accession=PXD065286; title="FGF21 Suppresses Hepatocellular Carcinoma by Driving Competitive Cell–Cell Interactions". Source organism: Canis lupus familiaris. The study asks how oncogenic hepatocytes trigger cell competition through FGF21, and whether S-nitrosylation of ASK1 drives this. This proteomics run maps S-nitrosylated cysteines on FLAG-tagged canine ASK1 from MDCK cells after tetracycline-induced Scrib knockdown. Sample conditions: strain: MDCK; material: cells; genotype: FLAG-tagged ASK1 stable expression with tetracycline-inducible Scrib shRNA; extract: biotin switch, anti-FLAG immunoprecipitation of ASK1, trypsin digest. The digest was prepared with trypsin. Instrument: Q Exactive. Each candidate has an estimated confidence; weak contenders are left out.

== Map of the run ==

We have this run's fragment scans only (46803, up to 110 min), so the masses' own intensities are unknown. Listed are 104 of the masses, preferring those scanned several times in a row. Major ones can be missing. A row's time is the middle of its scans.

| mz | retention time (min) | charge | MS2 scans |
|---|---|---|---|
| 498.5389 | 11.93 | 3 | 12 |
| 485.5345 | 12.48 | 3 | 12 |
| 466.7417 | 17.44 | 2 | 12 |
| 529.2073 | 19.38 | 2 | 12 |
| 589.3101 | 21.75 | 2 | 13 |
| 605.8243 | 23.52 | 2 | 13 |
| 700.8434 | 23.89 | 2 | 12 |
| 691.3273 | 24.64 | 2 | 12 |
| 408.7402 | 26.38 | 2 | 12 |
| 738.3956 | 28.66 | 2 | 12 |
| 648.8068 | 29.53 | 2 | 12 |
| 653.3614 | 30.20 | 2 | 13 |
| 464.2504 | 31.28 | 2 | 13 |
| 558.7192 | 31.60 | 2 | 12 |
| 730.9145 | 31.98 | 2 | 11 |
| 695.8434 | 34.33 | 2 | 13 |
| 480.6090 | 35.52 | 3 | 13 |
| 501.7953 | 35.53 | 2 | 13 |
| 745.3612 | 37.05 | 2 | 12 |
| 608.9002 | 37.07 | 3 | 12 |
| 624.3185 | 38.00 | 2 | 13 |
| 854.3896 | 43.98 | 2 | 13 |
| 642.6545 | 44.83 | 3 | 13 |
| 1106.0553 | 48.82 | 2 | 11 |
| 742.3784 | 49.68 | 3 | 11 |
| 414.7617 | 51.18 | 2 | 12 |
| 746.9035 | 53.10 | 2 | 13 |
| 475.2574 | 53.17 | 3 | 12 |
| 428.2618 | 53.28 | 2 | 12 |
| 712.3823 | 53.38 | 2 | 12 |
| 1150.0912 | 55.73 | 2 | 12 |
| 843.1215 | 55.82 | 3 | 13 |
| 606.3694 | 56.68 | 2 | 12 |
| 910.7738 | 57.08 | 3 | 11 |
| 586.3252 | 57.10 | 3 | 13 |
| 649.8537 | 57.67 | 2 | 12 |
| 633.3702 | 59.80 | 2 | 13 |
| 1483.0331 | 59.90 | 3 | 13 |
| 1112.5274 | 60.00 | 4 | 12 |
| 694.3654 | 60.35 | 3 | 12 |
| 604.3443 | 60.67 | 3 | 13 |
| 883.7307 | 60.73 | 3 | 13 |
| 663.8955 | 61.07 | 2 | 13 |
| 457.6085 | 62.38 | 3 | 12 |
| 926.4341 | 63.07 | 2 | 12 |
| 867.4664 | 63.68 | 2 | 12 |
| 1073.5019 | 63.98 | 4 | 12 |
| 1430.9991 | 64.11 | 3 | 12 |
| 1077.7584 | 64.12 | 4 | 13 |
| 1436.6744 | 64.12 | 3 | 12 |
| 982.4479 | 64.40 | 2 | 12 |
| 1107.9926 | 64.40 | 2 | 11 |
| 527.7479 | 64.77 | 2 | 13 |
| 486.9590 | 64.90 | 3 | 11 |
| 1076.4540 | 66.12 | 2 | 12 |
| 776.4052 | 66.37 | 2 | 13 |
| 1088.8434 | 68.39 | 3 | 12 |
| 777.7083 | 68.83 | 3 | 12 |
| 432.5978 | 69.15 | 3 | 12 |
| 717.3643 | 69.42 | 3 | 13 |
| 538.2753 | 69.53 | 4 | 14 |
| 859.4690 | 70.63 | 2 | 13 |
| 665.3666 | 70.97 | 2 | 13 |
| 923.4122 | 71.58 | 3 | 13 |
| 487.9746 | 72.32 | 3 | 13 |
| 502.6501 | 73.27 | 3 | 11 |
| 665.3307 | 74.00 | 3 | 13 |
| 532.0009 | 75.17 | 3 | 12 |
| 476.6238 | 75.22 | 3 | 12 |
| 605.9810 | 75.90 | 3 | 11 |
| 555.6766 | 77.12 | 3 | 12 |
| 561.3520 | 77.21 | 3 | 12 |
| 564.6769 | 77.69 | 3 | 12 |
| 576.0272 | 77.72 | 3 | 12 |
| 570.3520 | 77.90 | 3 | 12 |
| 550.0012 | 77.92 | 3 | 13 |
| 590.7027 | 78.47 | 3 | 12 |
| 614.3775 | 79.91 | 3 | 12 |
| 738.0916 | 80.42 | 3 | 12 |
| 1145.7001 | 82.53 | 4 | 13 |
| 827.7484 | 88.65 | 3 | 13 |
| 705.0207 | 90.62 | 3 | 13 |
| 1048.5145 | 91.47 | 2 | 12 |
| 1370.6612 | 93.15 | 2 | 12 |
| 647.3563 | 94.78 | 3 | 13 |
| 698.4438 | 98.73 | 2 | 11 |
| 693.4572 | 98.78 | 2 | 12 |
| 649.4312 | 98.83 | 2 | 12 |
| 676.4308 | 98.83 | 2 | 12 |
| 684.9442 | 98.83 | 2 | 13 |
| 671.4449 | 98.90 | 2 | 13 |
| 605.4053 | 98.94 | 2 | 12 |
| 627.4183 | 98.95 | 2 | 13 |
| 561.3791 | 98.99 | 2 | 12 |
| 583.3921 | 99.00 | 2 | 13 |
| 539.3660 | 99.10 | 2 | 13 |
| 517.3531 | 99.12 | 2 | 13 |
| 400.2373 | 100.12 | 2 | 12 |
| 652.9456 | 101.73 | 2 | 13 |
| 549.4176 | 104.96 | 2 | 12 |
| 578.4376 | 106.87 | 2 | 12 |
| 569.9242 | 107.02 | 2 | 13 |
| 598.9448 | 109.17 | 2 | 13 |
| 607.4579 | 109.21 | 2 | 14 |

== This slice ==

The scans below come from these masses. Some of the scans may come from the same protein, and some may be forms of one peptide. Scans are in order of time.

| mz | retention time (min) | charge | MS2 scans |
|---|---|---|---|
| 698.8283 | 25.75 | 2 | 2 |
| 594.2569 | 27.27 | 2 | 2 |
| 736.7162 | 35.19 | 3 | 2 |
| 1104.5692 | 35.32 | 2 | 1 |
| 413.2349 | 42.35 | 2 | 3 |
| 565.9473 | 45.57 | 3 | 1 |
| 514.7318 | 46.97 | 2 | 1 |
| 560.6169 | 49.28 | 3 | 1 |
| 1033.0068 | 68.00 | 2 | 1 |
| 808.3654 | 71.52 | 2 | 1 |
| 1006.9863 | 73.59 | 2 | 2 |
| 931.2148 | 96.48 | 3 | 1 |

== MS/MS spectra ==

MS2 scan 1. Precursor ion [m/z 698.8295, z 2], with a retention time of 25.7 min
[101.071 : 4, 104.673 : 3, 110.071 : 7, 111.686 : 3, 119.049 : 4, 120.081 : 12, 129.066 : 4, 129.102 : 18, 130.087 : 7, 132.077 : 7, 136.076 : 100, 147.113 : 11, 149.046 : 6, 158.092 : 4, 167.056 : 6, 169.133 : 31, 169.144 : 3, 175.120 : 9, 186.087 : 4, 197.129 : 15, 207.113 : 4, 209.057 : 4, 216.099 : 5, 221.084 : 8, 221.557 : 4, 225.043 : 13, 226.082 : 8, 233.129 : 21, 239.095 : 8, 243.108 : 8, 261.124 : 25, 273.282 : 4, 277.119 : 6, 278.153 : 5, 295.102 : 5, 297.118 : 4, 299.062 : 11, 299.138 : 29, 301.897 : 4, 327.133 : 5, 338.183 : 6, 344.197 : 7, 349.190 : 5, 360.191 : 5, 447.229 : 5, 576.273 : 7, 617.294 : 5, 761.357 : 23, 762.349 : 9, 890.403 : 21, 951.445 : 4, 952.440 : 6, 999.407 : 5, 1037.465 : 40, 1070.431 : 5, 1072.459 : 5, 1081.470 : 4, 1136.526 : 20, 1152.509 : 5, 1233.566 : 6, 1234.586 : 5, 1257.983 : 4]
Ranked matches:
1) YPVFEGQETGNR [0.99]
Peaks accounted for: immonium Q at 101.071 | immonium F at 120.081 | immonium Y at 136.076 | y1-NH3 at 158.092 | int(PV-CO) at 169.133 | y1 at 175.120 | int(GQ) at 186.087 | int(PV) at 197.129 | a2 at 233.129 | b2 at 261.124 | int(FE) at 277.119 | int(PVF) at 344.197 | b3 at 360.191 | y4 at 447.229 | y5 at 576.273 | y11²⁺ at 617.294 | y7 at 761.357 | y8 at 890.403 | y9 at 1037.465 | y10 at 1136.526 | y11 at 1233.566

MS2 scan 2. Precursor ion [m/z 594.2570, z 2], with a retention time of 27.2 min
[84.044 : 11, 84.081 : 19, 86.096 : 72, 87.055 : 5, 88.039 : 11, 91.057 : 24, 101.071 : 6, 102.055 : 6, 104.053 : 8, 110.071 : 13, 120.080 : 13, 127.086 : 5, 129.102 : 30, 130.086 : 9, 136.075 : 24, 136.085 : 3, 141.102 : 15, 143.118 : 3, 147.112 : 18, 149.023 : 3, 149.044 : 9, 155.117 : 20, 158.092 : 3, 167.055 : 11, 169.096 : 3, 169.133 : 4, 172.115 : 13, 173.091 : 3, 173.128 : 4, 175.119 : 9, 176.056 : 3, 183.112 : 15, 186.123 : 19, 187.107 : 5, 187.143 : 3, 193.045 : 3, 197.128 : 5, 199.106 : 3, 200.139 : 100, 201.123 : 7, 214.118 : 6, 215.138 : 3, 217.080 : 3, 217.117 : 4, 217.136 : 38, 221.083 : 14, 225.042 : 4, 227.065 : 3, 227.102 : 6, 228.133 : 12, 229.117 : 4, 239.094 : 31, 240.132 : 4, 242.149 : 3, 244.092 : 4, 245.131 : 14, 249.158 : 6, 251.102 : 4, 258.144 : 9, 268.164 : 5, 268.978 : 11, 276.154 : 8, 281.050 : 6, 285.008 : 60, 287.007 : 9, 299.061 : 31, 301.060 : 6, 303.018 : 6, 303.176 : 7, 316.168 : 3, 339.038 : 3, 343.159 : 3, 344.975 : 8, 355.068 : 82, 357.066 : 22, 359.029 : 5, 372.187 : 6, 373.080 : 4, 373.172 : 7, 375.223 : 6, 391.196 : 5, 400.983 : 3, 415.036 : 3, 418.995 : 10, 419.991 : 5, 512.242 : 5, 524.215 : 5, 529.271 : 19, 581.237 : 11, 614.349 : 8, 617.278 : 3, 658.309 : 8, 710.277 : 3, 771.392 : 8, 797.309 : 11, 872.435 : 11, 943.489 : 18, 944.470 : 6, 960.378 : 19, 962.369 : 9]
Ranked matches:
1) NIYSEGC[+45.9877]VEK [0.90]
Peaks accounted for: immonium E-H2O at 84.044 | immonium K-NH3 at 84.081 | immonium L/I at 86.096 | a1 at 87.055 | immonium E at 102.055 | y1-H2O at 129.102 | y1-NH3 at 130.086 | immonium Y at 136.075 | y1 at 147.112 | a2 at 200.139 | b2 at 228.133 | y2-H2O at 258.144 | y2 at 276.154 | y3 at 375.223 | b3 at 391.196 | y4 at 524.215 | y5 at 581.237 | y6 at 710.277 | y7 at 797.309 | y8 at 960.378

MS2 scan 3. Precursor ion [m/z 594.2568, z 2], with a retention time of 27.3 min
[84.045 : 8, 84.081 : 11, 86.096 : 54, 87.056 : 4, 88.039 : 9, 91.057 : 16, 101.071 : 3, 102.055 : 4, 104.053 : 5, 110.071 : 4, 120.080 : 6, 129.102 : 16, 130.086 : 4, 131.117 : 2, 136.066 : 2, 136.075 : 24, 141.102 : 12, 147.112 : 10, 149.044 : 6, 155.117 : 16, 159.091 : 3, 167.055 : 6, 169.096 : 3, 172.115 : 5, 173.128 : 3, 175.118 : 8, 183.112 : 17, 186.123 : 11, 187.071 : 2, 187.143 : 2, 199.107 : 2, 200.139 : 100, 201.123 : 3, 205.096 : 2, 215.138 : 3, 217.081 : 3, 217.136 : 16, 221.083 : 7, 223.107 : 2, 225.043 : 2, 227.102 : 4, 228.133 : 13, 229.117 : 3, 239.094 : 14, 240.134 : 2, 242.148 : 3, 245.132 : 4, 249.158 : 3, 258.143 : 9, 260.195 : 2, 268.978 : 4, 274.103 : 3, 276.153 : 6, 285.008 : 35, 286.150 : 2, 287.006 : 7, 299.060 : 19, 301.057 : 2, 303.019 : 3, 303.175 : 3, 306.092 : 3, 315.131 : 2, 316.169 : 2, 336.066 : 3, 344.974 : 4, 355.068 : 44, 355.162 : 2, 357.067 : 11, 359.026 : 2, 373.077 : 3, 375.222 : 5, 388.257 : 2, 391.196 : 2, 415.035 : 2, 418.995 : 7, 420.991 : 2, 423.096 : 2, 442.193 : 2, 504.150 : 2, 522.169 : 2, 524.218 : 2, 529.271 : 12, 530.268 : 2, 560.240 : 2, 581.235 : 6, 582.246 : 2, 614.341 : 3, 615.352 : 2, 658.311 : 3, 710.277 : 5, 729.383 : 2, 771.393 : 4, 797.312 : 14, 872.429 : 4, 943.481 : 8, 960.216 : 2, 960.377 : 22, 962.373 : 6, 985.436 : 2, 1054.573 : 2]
The same precursor as scan 2 and at about the same time. Shared peaks include that scan's y1, y2, y3, y4, y5, y6, y7 and y8.
Ranked matches:
1) NIYSEGC[+45.9877]VEK [0.90]
Peaks accounted for: immonium E-H2O at 84.045 | immonium K-NH3 at 84.081 | immonium L/I at 86.096 | a1 at 87.056 | immonium E at 102.055 | y1-H2O at 129.102 | y1-NH3 at 130.086 | immonium Y at 136.075 | y1 at 147.112 | a2 at 200.139 | b2 at 228.133 | y2-H2O at 258.143 | int(SEG) at 274.103 | y2 at 276.153 | int(GC[+45.9877]V) at 306.092 | int(EGC[+45.9877]) at 336.066 | y3 at 375.222 | b3 at 391.196 | int(SEGC[+45.9877]) at 423.096 | y4 at 524.218 | y5 at 581.235 | y6 at 710.277 | y7 at 797.312 | y8 at 960.377

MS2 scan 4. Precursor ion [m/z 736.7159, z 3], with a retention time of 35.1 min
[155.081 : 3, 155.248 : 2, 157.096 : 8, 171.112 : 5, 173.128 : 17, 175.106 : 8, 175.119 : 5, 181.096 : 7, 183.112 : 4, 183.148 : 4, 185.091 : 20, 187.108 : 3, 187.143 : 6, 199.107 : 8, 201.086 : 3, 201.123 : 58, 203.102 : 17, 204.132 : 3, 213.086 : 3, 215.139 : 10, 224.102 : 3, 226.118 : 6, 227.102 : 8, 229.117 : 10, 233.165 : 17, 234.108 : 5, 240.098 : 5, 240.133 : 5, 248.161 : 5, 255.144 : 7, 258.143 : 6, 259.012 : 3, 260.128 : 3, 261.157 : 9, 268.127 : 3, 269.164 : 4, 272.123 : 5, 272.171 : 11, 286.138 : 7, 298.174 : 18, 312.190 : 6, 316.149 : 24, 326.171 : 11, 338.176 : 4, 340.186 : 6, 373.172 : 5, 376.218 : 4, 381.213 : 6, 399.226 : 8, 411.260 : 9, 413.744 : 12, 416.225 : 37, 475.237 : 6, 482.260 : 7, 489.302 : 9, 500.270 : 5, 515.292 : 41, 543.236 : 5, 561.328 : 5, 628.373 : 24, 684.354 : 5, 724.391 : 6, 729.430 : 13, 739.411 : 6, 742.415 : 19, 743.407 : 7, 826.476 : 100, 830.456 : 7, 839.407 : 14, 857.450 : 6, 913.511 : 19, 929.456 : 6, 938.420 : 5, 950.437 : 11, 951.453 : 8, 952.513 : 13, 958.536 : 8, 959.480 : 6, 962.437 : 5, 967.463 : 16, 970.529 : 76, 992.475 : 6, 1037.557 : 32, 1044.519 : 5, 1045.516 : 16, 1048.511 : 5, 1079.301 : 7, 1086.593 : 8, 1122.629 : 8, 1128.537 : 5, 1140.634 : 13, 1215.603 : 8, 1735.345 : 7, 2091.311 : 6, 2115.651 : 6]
Ranked matches:
1) TTITTTTSSSSGLGSPTIVGSPR [0.99]
Peaks accounted for: int(VG) at 157.096 | int(GL) at 171.112 | a2 at 175.106 | y1 at 175.119 | int(PT-H2O) at 181.096 | b2-H2O at 185.091 | int(TI-CO) at 187.143 | int(PT) at 199.107 | b2 at 203.102 | int(TI) at 215.139 | int(SGL-H2O) at 240.133 | y2-NH3 at 255.144 | int(SGL) at 258.143 | int(SPT-H2O) at 268.127 | y2 at 272.171 | int(SPT) at 286.138 | b3-H2O at 298.174 | int(PTI) at 312.190 | b4-H2O at 399.226 | int(PTIV) at 411.260 | y8²⁺ at 413.744 | y4 at 416.225 | b5-H2O at 500.270 | y5 at 515.292 | y6 at 628.373 | y7 at 729.430 | y8 at 826.476 | y9 at 913.511 | y10-H2O at 952.513 | y10 at 970.529 | y12-H2O at 1122.629 | y12 at 1140.634

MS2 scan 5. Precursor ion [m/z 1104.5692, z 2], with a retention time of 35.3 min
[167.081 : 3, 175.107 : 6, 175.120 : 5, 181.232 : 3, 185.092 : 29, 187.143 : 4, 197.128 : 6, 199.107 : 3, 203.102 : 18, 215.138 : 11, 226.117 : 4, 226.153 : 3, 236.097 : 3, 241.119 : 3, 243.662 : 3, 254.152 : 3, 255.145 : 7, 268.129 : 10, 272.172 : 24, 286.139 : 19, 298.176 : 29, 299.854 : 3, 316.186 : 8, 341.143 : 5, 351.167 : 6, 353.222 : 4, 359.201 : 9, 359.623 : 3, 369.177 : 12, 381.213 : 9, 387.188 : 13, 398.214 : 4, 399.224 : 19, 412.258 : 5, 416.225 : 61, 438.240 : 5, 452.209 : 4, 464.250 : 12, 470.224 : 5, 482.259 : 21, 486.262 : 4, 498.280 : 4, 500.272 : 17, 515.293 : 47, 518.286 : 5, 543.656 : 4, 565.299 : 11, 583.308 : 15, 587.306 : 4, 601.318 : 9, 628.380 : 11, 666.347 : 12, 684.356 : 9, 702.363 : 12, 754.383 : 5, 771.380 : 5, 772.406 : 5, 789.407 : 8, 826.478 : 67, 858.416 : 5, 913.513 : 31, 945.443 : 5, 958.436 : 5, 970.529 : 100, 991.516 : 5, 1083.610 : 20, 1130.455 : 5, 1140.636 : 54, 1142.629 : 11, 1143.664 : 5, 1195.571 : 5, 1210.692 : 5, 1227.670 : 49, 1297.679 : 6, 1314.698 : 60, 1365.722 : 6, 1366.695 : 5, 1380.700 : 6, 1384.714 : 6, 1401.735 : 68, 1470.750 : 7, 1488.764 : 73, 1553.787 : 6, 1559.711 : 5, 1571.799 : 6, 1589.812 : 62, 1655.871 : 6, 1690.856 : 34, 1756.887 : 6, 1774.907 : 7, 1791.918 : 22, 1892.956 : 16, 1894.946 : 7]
The same neutral mass as scan 4, in a different charge state and at about the same time. Shared peaks include that scan's y2, y4, y5, y6, y8, y9, y10 and y12.
Ranked matches:
1) TTITTTTSSSSGLGSPTIVGSPR [0.99]
Peaks accounted for: a2 at 175.107 | y1 at 175.120 | b2-H2O at 185.092 | int(TI-CO) at 187.143 | int(TI-H2O) at 197.128 | int(PT) at 199.107 | b2 at 203.102 | int(TI) at 215.138 | y2-NH3 at 255.145 | int(SPT-H2O) at 268.129 | y2 at 272.172 | int(SPT) at 286.139 | b3-H2O at 298.176 | b3 at 316.186 | y3 at 359.201 | y4-H2O at 398.214 | b4-H2O at 399.224 | y4 at 416.225 | b5-H2O at 500.272 | y5 at 515.293 | b5 at 518.286 | b6-H2O at 601.318 | y6 at 628.380 | b7-H2O at 702.363 | b8-H2O at 789.407 | y8 at 826.478 | y9 at 913.513 | y10 at 970.529 | y11 at 1083.610 | y12 at 1140.636 | y13 at 1227.670 | y14-NH3 at 1297.679 | y14 at 1314.698 | y15-NH3 at 1384.714 | y15 at 1401.735 | y16-H2O at 1470.750 | y16 at 1488.764 | y17-H2O at 1571.799 | y17 at 1589.812 | y18 at 1690.856 | b19-H2O at 1774.907 | y19 at 1791.918 | y20 at 1892.956

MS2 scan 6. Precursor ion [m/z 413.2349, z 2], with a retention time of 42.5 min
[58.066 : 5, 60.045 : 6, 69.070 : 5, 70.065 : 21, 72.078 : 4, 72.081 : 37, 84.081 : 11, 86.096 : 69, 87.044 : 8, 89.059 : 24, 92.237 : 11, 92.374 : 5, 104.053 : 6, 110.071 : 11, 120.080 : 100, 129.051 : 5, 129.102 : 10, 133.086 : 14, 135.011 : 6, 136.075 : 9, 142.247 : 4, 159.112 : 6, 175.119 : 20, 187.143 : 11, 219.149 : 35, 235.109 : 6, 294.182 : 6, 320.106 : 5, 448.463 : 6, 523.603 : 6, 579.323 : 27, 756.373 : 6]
Ranked matches: no peptide assigned

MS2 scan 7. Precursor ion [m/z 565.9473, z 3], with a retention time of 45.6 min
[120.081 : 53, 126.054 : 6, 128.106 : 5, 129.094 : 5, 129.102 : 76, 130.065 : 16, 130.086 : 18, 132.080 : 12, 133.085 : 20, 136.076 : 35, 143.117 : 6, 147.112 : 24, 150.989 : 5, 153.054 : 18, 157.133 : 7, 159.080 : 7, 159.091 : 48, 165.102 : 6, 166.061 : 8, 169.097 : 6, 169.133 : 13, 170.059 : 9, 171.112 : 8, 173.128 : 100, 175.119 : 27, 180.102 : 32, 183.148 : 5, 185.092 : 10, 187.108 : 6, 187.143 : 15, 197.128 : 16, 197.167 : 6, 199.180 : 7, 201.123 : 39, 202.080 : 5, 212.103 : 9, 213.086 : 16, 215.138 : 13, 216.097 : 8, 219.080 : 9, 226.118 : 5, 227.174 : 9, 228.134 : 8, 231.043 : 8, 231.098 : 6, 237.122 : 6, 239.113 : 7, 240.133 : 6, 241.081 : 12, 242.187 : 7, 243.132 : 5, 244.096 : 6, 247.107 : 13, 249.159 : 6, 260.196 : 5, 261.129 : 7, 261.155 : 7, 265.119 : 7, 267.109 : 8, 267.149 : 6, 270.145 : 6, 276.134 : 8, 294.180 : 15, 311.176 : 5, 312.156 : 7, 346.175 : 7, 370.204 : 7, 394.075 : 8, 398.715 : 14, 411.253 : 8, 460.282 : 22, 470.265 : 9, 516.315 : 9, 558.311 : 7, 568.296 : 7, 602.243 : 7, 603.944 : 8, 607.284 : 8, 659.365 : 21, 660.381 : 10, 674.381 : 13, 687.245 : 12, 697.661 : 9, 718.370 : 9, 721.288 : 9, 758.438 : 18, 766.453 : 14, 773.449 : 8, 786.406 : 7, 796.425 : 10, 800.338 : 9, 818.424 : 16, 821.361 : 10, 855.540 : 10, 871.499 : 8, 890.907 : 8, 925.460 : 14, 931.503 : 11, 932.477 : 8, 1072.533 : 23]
Ranked matches:
1) IM[Oxidation]YTVFEHTFHVR [0.99]
Peaks accounted for: immonium F at 120.081 | immonium Y at 136.076 | y1 at 175.119 | b2-CH4SO at 197.128 | b2 at 261.129 | y6²⁺ at 398.715 | y3 at 411.253 | y4 at 558.311 | y5 at 659.365 | y11²⁺ at 718.370 | y6 at 796.425 | y7 at 925.460 | y8 at 1072.533

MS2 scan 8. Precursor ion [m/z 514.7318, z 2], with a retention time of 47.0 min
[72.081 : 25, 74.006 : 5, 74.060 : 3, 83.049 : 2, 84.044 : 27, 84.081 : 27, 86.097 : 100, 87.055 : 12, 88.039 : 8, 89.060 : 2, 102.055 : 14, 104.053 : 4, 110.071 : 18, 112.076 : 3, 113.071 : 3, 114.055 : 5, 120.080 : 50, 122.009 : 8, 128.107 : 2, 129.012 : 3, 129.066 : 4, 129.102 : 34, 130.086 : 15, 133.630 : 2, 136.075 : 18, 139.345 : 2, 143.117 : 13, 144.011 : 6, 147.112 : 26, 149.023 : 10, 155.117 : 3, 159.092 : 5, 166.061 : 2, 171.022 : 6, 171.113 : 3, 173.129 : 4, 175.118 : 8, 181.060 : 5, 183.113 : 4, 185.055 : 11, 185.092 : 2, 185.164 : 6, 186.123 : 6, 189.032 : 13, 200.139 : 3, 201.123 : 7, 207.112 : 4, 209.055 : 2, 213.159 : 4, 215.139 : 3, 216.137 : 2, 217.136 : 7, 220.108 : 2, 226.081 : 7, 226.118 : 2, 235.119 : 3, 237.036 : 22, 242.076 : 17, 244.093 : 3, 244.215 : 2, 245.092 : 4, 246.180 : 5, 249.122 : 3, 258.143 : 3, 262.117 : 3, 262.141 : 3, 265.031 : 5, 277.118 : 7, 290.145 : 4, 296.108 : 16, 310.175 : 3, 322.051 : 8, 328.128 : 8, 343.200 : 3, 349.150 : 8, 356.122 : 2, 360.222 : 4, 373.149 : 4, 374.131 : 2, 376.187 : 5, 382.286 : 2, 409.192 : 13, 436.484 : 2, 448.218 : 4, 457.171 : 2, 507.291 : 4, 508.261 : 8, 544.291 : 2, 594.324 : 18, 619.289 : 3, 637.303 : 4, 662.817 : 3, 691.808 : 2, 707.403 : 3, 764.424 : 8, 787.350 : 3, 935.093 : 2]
Ranked matches:
1) DC[+45.9877]GISFNVK [0.90]
Peaks accounted for: immonium V at 72.081 | immonium K-NH3 at 84.081 | immonium L/I at 86.097 | immonium N at 87.055 | a1 at 88.039 | immonium F at 120.080 | y1-H2O at 129.102 | y1-NH3 at 130.086 | y1 at 147.112 | a2 at 237.036 | y2 at 246.180 | int(GIS) at 258.143 | b2 at 265.031 | b3 at 322.051 | y3-NH3 at 343.200 | int(SFN) at 349.150 | y3 at 360.222 | y8-H2O²⁺ at 448.218 | y4 at 507.291 | y5 at 594.324 | y6 at 707.403 | y7 at 764.424

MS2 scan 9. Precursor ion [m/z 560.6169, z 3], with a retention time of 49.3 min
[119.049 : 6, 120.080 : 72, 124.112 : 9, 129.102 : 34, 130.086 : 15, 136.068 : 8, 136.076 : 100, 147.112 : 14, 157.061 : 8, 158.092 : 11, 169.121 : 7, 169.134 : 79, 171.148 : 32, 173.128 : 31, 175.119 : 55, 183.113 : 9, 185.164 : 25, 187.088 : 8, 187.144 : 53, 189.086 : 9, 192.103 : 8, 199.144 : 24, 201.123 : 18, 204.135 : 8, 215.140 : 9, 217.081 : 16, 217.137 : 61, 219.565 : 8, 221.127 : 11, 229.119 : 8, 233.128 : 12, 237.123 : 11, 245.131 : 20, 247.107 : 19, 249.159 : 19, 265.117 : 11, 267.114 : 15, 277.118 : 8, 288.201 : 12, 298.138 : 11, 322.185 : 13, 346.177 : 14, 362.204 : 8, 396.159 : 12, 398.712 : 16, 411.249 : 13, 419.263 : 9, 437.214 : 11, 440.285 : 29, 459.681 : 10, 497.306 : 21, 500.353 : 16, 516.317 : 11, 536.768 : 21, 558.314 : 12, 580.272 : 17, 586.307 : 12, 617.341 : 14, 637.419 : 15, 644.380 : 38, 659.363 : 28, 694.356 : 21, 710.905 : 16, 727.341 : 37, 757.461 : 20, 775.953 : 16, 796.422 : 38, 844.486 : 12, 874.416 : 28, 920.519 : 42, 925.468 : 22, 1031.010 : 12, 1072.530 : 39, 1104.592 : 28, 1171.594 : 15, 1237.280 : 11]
Relative to scan 7, this peptide measures about 15.99 Da lighter. The peaks in common include scan 7's y1, y3, y4, y5, y6, y6²⁺, y7 and y8. Shifted by that mass: that scan's b2 to 245.131.
Ranked matches:
1) IMYTVFEHTFHVR [0.99]
Peaks accounted for: immonium F at 120.080 | immonium Y at 136.076 | y1-NH3 at 158.092 | y1 at 175.119 | a2 at 217.137 | b2 at 245.131 | int(MYT) at 396.159 | y6²⁺ at 398.712 | y3 at 411.249 | y8²⁺ at 536.768 | y4 at 558.314 | y9²⁺ at 586.307 | y5 at 659.363 | y6 at 796.422 | y7 at 925.468 | y8 at 1072.530 | y9 at 1171.594

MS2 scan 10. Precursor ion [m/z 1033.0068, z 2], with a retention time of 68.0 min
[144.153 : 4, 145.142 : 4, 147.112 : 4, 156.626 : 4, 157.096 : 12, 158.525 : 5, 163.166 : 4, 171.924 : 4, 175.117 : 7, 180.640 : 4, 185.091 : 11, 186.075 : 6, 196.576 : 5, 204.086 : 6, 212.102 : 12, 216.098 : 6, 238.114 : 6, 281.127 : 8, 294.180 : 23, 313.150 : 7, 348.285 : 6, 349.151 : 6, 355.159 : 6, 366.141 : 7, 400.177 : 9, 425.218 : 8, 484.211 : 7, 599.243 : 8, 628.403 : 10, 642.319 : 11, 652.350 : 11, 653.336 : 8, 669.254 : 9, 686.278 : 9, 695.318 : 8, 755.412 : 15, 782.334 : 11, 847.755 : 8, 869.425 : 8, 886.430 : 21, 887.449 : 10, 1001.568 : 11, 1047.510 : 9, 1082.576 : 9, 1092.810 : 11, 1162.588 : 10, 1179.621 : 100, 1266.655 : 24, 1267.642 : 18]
Ranked matches:
1) SPNTGNDLSPPVSFNLMFK [0.99]
Peaks accounted for: y1 at 147.112 | a2 at 157.096 | b2 at 185.091 | int(PN) at 212.102 | int(NT) at 216.098 | b3-H2O at 281.127 | y2 at 294.180 | int(PNT) at 313.150 | int(SFN) at 349.151 | b4 at 400.177 | y3 at 425.218 | int(PNTGN) at 484.211 | int(PNTGND) at 599.243 | int(PPVSFN) at 642.319 | y5 at 652.350 | b7-NH3 at 669.254 | b7 at 686.278 | b8-NH3 at 782.334 | y7-NH3 at 869.425 | y9 at 1082.576 | y10-NH3 at 1162.588 | y10 at 1179.621 | y11 at 1266.655

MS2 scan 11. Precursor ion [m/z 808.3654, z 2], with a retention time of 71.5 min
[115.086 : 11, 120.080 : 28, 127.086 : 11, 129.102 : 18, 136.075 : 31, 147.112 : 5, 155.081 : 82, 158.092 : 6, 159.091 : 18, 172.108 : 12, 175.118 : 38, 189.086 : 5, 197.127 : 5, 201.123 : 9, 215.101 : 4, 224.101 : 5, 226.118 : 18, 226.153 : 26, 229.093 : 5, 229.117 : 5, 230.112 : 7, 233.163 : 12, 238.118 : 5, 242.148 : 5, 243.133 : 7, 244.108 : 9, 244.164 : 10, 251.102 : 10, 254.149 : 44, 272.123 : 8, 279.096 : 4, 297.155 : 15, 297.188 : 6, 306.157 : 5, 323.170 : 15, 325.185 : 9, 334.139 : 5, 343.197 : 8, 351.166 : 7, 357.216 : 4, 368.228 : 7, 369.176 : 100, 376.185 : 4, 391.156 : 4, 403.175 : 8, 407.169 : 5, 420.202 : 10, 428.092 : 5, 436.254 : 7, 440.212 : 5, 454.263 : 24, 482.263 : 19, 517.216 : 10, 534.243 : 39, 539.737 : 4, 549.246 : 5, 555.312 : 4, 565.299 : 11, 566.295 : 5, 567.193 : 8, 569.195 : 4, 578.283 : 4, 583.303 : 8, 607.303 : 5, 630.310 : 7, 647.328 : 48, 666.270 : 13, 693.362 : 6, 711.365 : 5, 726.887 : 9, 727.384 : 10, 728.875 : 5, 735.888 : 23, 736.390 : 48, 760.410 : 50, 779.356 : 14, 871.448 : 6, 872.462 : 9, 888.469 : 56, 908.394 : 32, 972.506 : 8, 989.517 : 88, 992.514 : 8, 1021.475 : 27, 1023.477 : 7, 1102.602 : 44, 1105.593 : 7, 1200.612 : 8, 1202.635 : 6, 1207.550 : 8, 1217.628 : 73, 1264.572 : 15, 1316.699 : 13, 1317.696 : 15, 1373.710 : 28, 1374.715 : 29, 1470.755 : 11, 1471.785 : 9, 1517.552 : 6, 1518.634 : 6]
Ranked matches:
1) TSYGWIEIVGC[+45.9877]ADR [0.90]
Peaks accounted for: immonium Y at 136.075 | y1-NH3 at 158.092 | immonium W at 159.091 | y1 at 175.118 | b2 at 189.086 | b3-H2O at 334.139 | b4-H2O at 391.156 | y5 at 567.193 | y6 at 666.270 | y7 at 779.356 | y8 at 908.394 | y9 at 1021.475 | y10 at 1207.550 | y11 at 1264.572

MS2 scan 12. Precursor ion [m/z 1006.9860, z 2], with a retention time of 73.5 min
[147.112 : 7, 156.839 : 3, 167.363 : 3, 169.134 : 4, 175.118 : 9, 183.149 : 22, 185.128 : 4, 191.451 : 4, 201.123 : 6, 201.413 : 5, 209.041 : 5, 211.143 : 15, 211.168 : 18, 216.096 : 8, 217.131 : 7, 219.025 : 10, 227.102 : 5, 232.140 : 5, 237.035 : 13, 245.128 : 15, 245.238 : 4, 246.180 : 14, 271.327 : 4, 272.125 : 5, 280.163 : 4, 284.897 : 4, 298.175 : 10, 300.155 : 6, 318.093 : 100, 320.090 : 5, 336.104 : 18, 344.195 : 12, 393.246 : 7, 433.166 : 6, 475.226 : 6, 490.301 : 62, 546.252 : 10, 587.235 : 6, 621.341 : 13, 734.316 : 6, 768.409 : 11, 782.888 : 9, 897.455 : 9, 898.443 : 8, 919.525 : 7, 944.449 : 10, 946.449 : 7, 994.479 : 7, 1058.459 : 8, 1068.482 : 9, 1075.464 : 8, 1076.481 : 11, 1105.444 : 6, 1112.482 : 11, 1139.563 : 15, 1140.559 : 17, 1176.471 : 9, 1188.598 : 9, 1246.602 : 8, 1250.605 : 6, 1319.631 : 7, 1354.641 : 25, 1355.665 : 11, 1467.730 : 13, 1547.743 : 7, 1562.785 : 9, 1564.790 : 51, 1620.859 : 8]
Ranked matches:
1) C[+45.9877]SVLPLSQNQEFMPFVK [0.90]
Peaks accounted for: y1 at 147.112 | int(LP-CO) at 183.149 | int(LS) at 201.123 | a2 at 209.041 | int(LP) at 211.143 | int(SQ) at 216.096 | int(PF-CO) at 217.131 | b2-H2O at 219.025 | b2 at 237.035 | int(PF) at 245.128 | y2 at 246.180 | int(PLS-H2O) at 280.163 | int(PLS) at 298.175 | b3-H2O at 318.093 | b3 at 336.104 | int(PFV) at 344.195 | y3 at 393.246 | y4 at 490.301 | y5 at 621.341 | y6 at 768.409 | y13²⁺ at 782.888 | y7 at 897.455 | y9 at 1139.563 | y9 iso1 at 1140.559 | y10-NH3 at 1250.605 | y11 at 1354.641 | y12 at 1467.730 | y13-NH3 at 1547.743 | y13 at 1564.790

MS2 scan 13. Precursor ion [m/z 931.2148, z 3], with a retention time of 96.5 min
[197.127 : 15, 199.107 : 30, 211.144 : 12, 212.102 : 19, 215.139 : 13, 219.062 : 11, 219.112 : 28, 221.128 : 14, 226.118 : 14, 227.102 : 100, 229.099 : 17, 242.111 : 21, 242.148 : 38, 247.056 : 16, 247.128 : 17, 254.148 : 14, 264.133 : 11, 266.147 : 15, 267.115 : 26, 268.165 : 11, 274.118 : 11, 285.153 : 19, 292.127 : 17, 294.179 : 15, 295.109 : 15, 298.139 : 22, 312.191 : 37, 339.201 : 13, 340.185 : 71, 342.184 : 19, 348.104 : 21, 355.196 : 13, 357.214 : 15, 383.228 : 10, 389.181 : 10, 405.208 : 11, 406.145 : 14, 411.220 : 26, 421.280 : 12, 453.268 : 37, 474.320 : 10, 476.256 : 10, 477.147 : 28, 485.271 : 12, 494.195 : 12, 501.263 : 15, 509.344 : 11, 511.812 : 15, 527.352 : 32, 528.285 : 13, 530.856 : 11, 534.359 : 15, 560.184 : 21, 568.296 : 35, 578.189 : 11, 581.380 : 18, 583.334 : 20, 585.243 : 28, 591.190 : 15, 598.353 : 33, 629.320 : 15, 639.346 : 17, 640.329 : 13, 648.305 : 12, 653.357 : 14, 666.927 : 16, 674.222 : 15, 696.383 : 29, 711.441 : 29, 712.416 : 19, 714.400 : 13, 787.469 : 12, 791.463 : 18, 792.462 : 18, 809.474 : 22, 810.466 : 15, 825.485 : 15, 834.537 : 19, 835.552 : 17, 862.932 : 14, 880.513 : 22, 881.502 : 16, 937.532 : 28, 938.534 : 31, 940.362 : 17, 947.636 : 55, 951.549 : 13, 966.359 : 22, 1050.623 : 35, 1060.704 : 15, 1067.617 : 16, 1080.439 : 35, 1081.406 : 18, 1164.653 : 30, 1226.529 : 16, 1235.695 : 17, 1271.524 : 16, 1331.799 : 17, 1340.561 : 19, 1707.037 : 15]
Ranked matches:
1) KATLLPPLIITSTMLLPLTPMLSVLD [0.90]
Peaks accounted for: y2 at 247.128 | b9²⁺ at 474.320 | b5-H2O at 509.344 | b5 at 527.352 | b10²⁺ at 530.856 | b11²⁺ at 581.380 | b8 at 834.537 | b10 at 1060.704 | b16 at 1707.037

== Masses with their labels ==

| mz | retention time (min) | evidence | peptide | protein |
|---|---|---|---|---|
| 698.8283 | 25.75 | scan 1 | YPVFEGQETGNR | GARS1 |
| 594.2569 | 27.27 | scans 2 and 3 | NIYSEGC[+45.9877]VEK | CD63 |
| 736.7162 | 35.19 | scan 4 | TTITTTTSSSSGLGSPTIVGSPR | MYADM |
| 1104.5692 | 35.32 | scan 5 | TTITTTTSSSSGLGSPTIVGSPR | MYADM |
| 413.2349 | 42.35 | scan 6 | not assigned | - |
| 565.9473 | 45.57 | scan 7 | IM[Oxidation]YTVFEHTFHVR | GARS1 |
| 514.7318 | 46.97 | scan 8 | DC[+45.9877]GISFNVK | CD63 |
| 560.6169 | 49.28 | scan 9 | IMYTVFEHTFHVR | GARS1 |
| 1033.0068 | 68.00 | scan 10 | SPNTGNDLSPPVSFNLMFK | GARS1 |
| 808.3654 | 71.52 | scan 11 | TSYGWIEIVGC[+45.9877]ADR | GARS1 |
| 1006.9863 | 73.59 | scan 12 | C[+45.9877]SVLPLSQNQEFMPFVK | GARS1 |
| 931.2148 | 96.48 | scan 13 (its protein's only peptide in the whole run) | KATLLPPLIITSTMLLPLTPMLSVLD | MT-ND2 (rests on one peptide) |

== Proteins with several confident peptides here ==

- Scans 1, 7, 9, 10, 11 and 12: 5 peptides of Glycine--tRNA ligase (GARS1, A0A8C0MSY5). These scans cover residues 315-333, 501-514, 634-646, 666-682 and 773-784 of its 797 residues.
- Scans 2, 3 and 8: 2 peptides of CD63 antigen (CD63, A0A8C0RX07). These scans cover residues 498-516 of its 560 residues.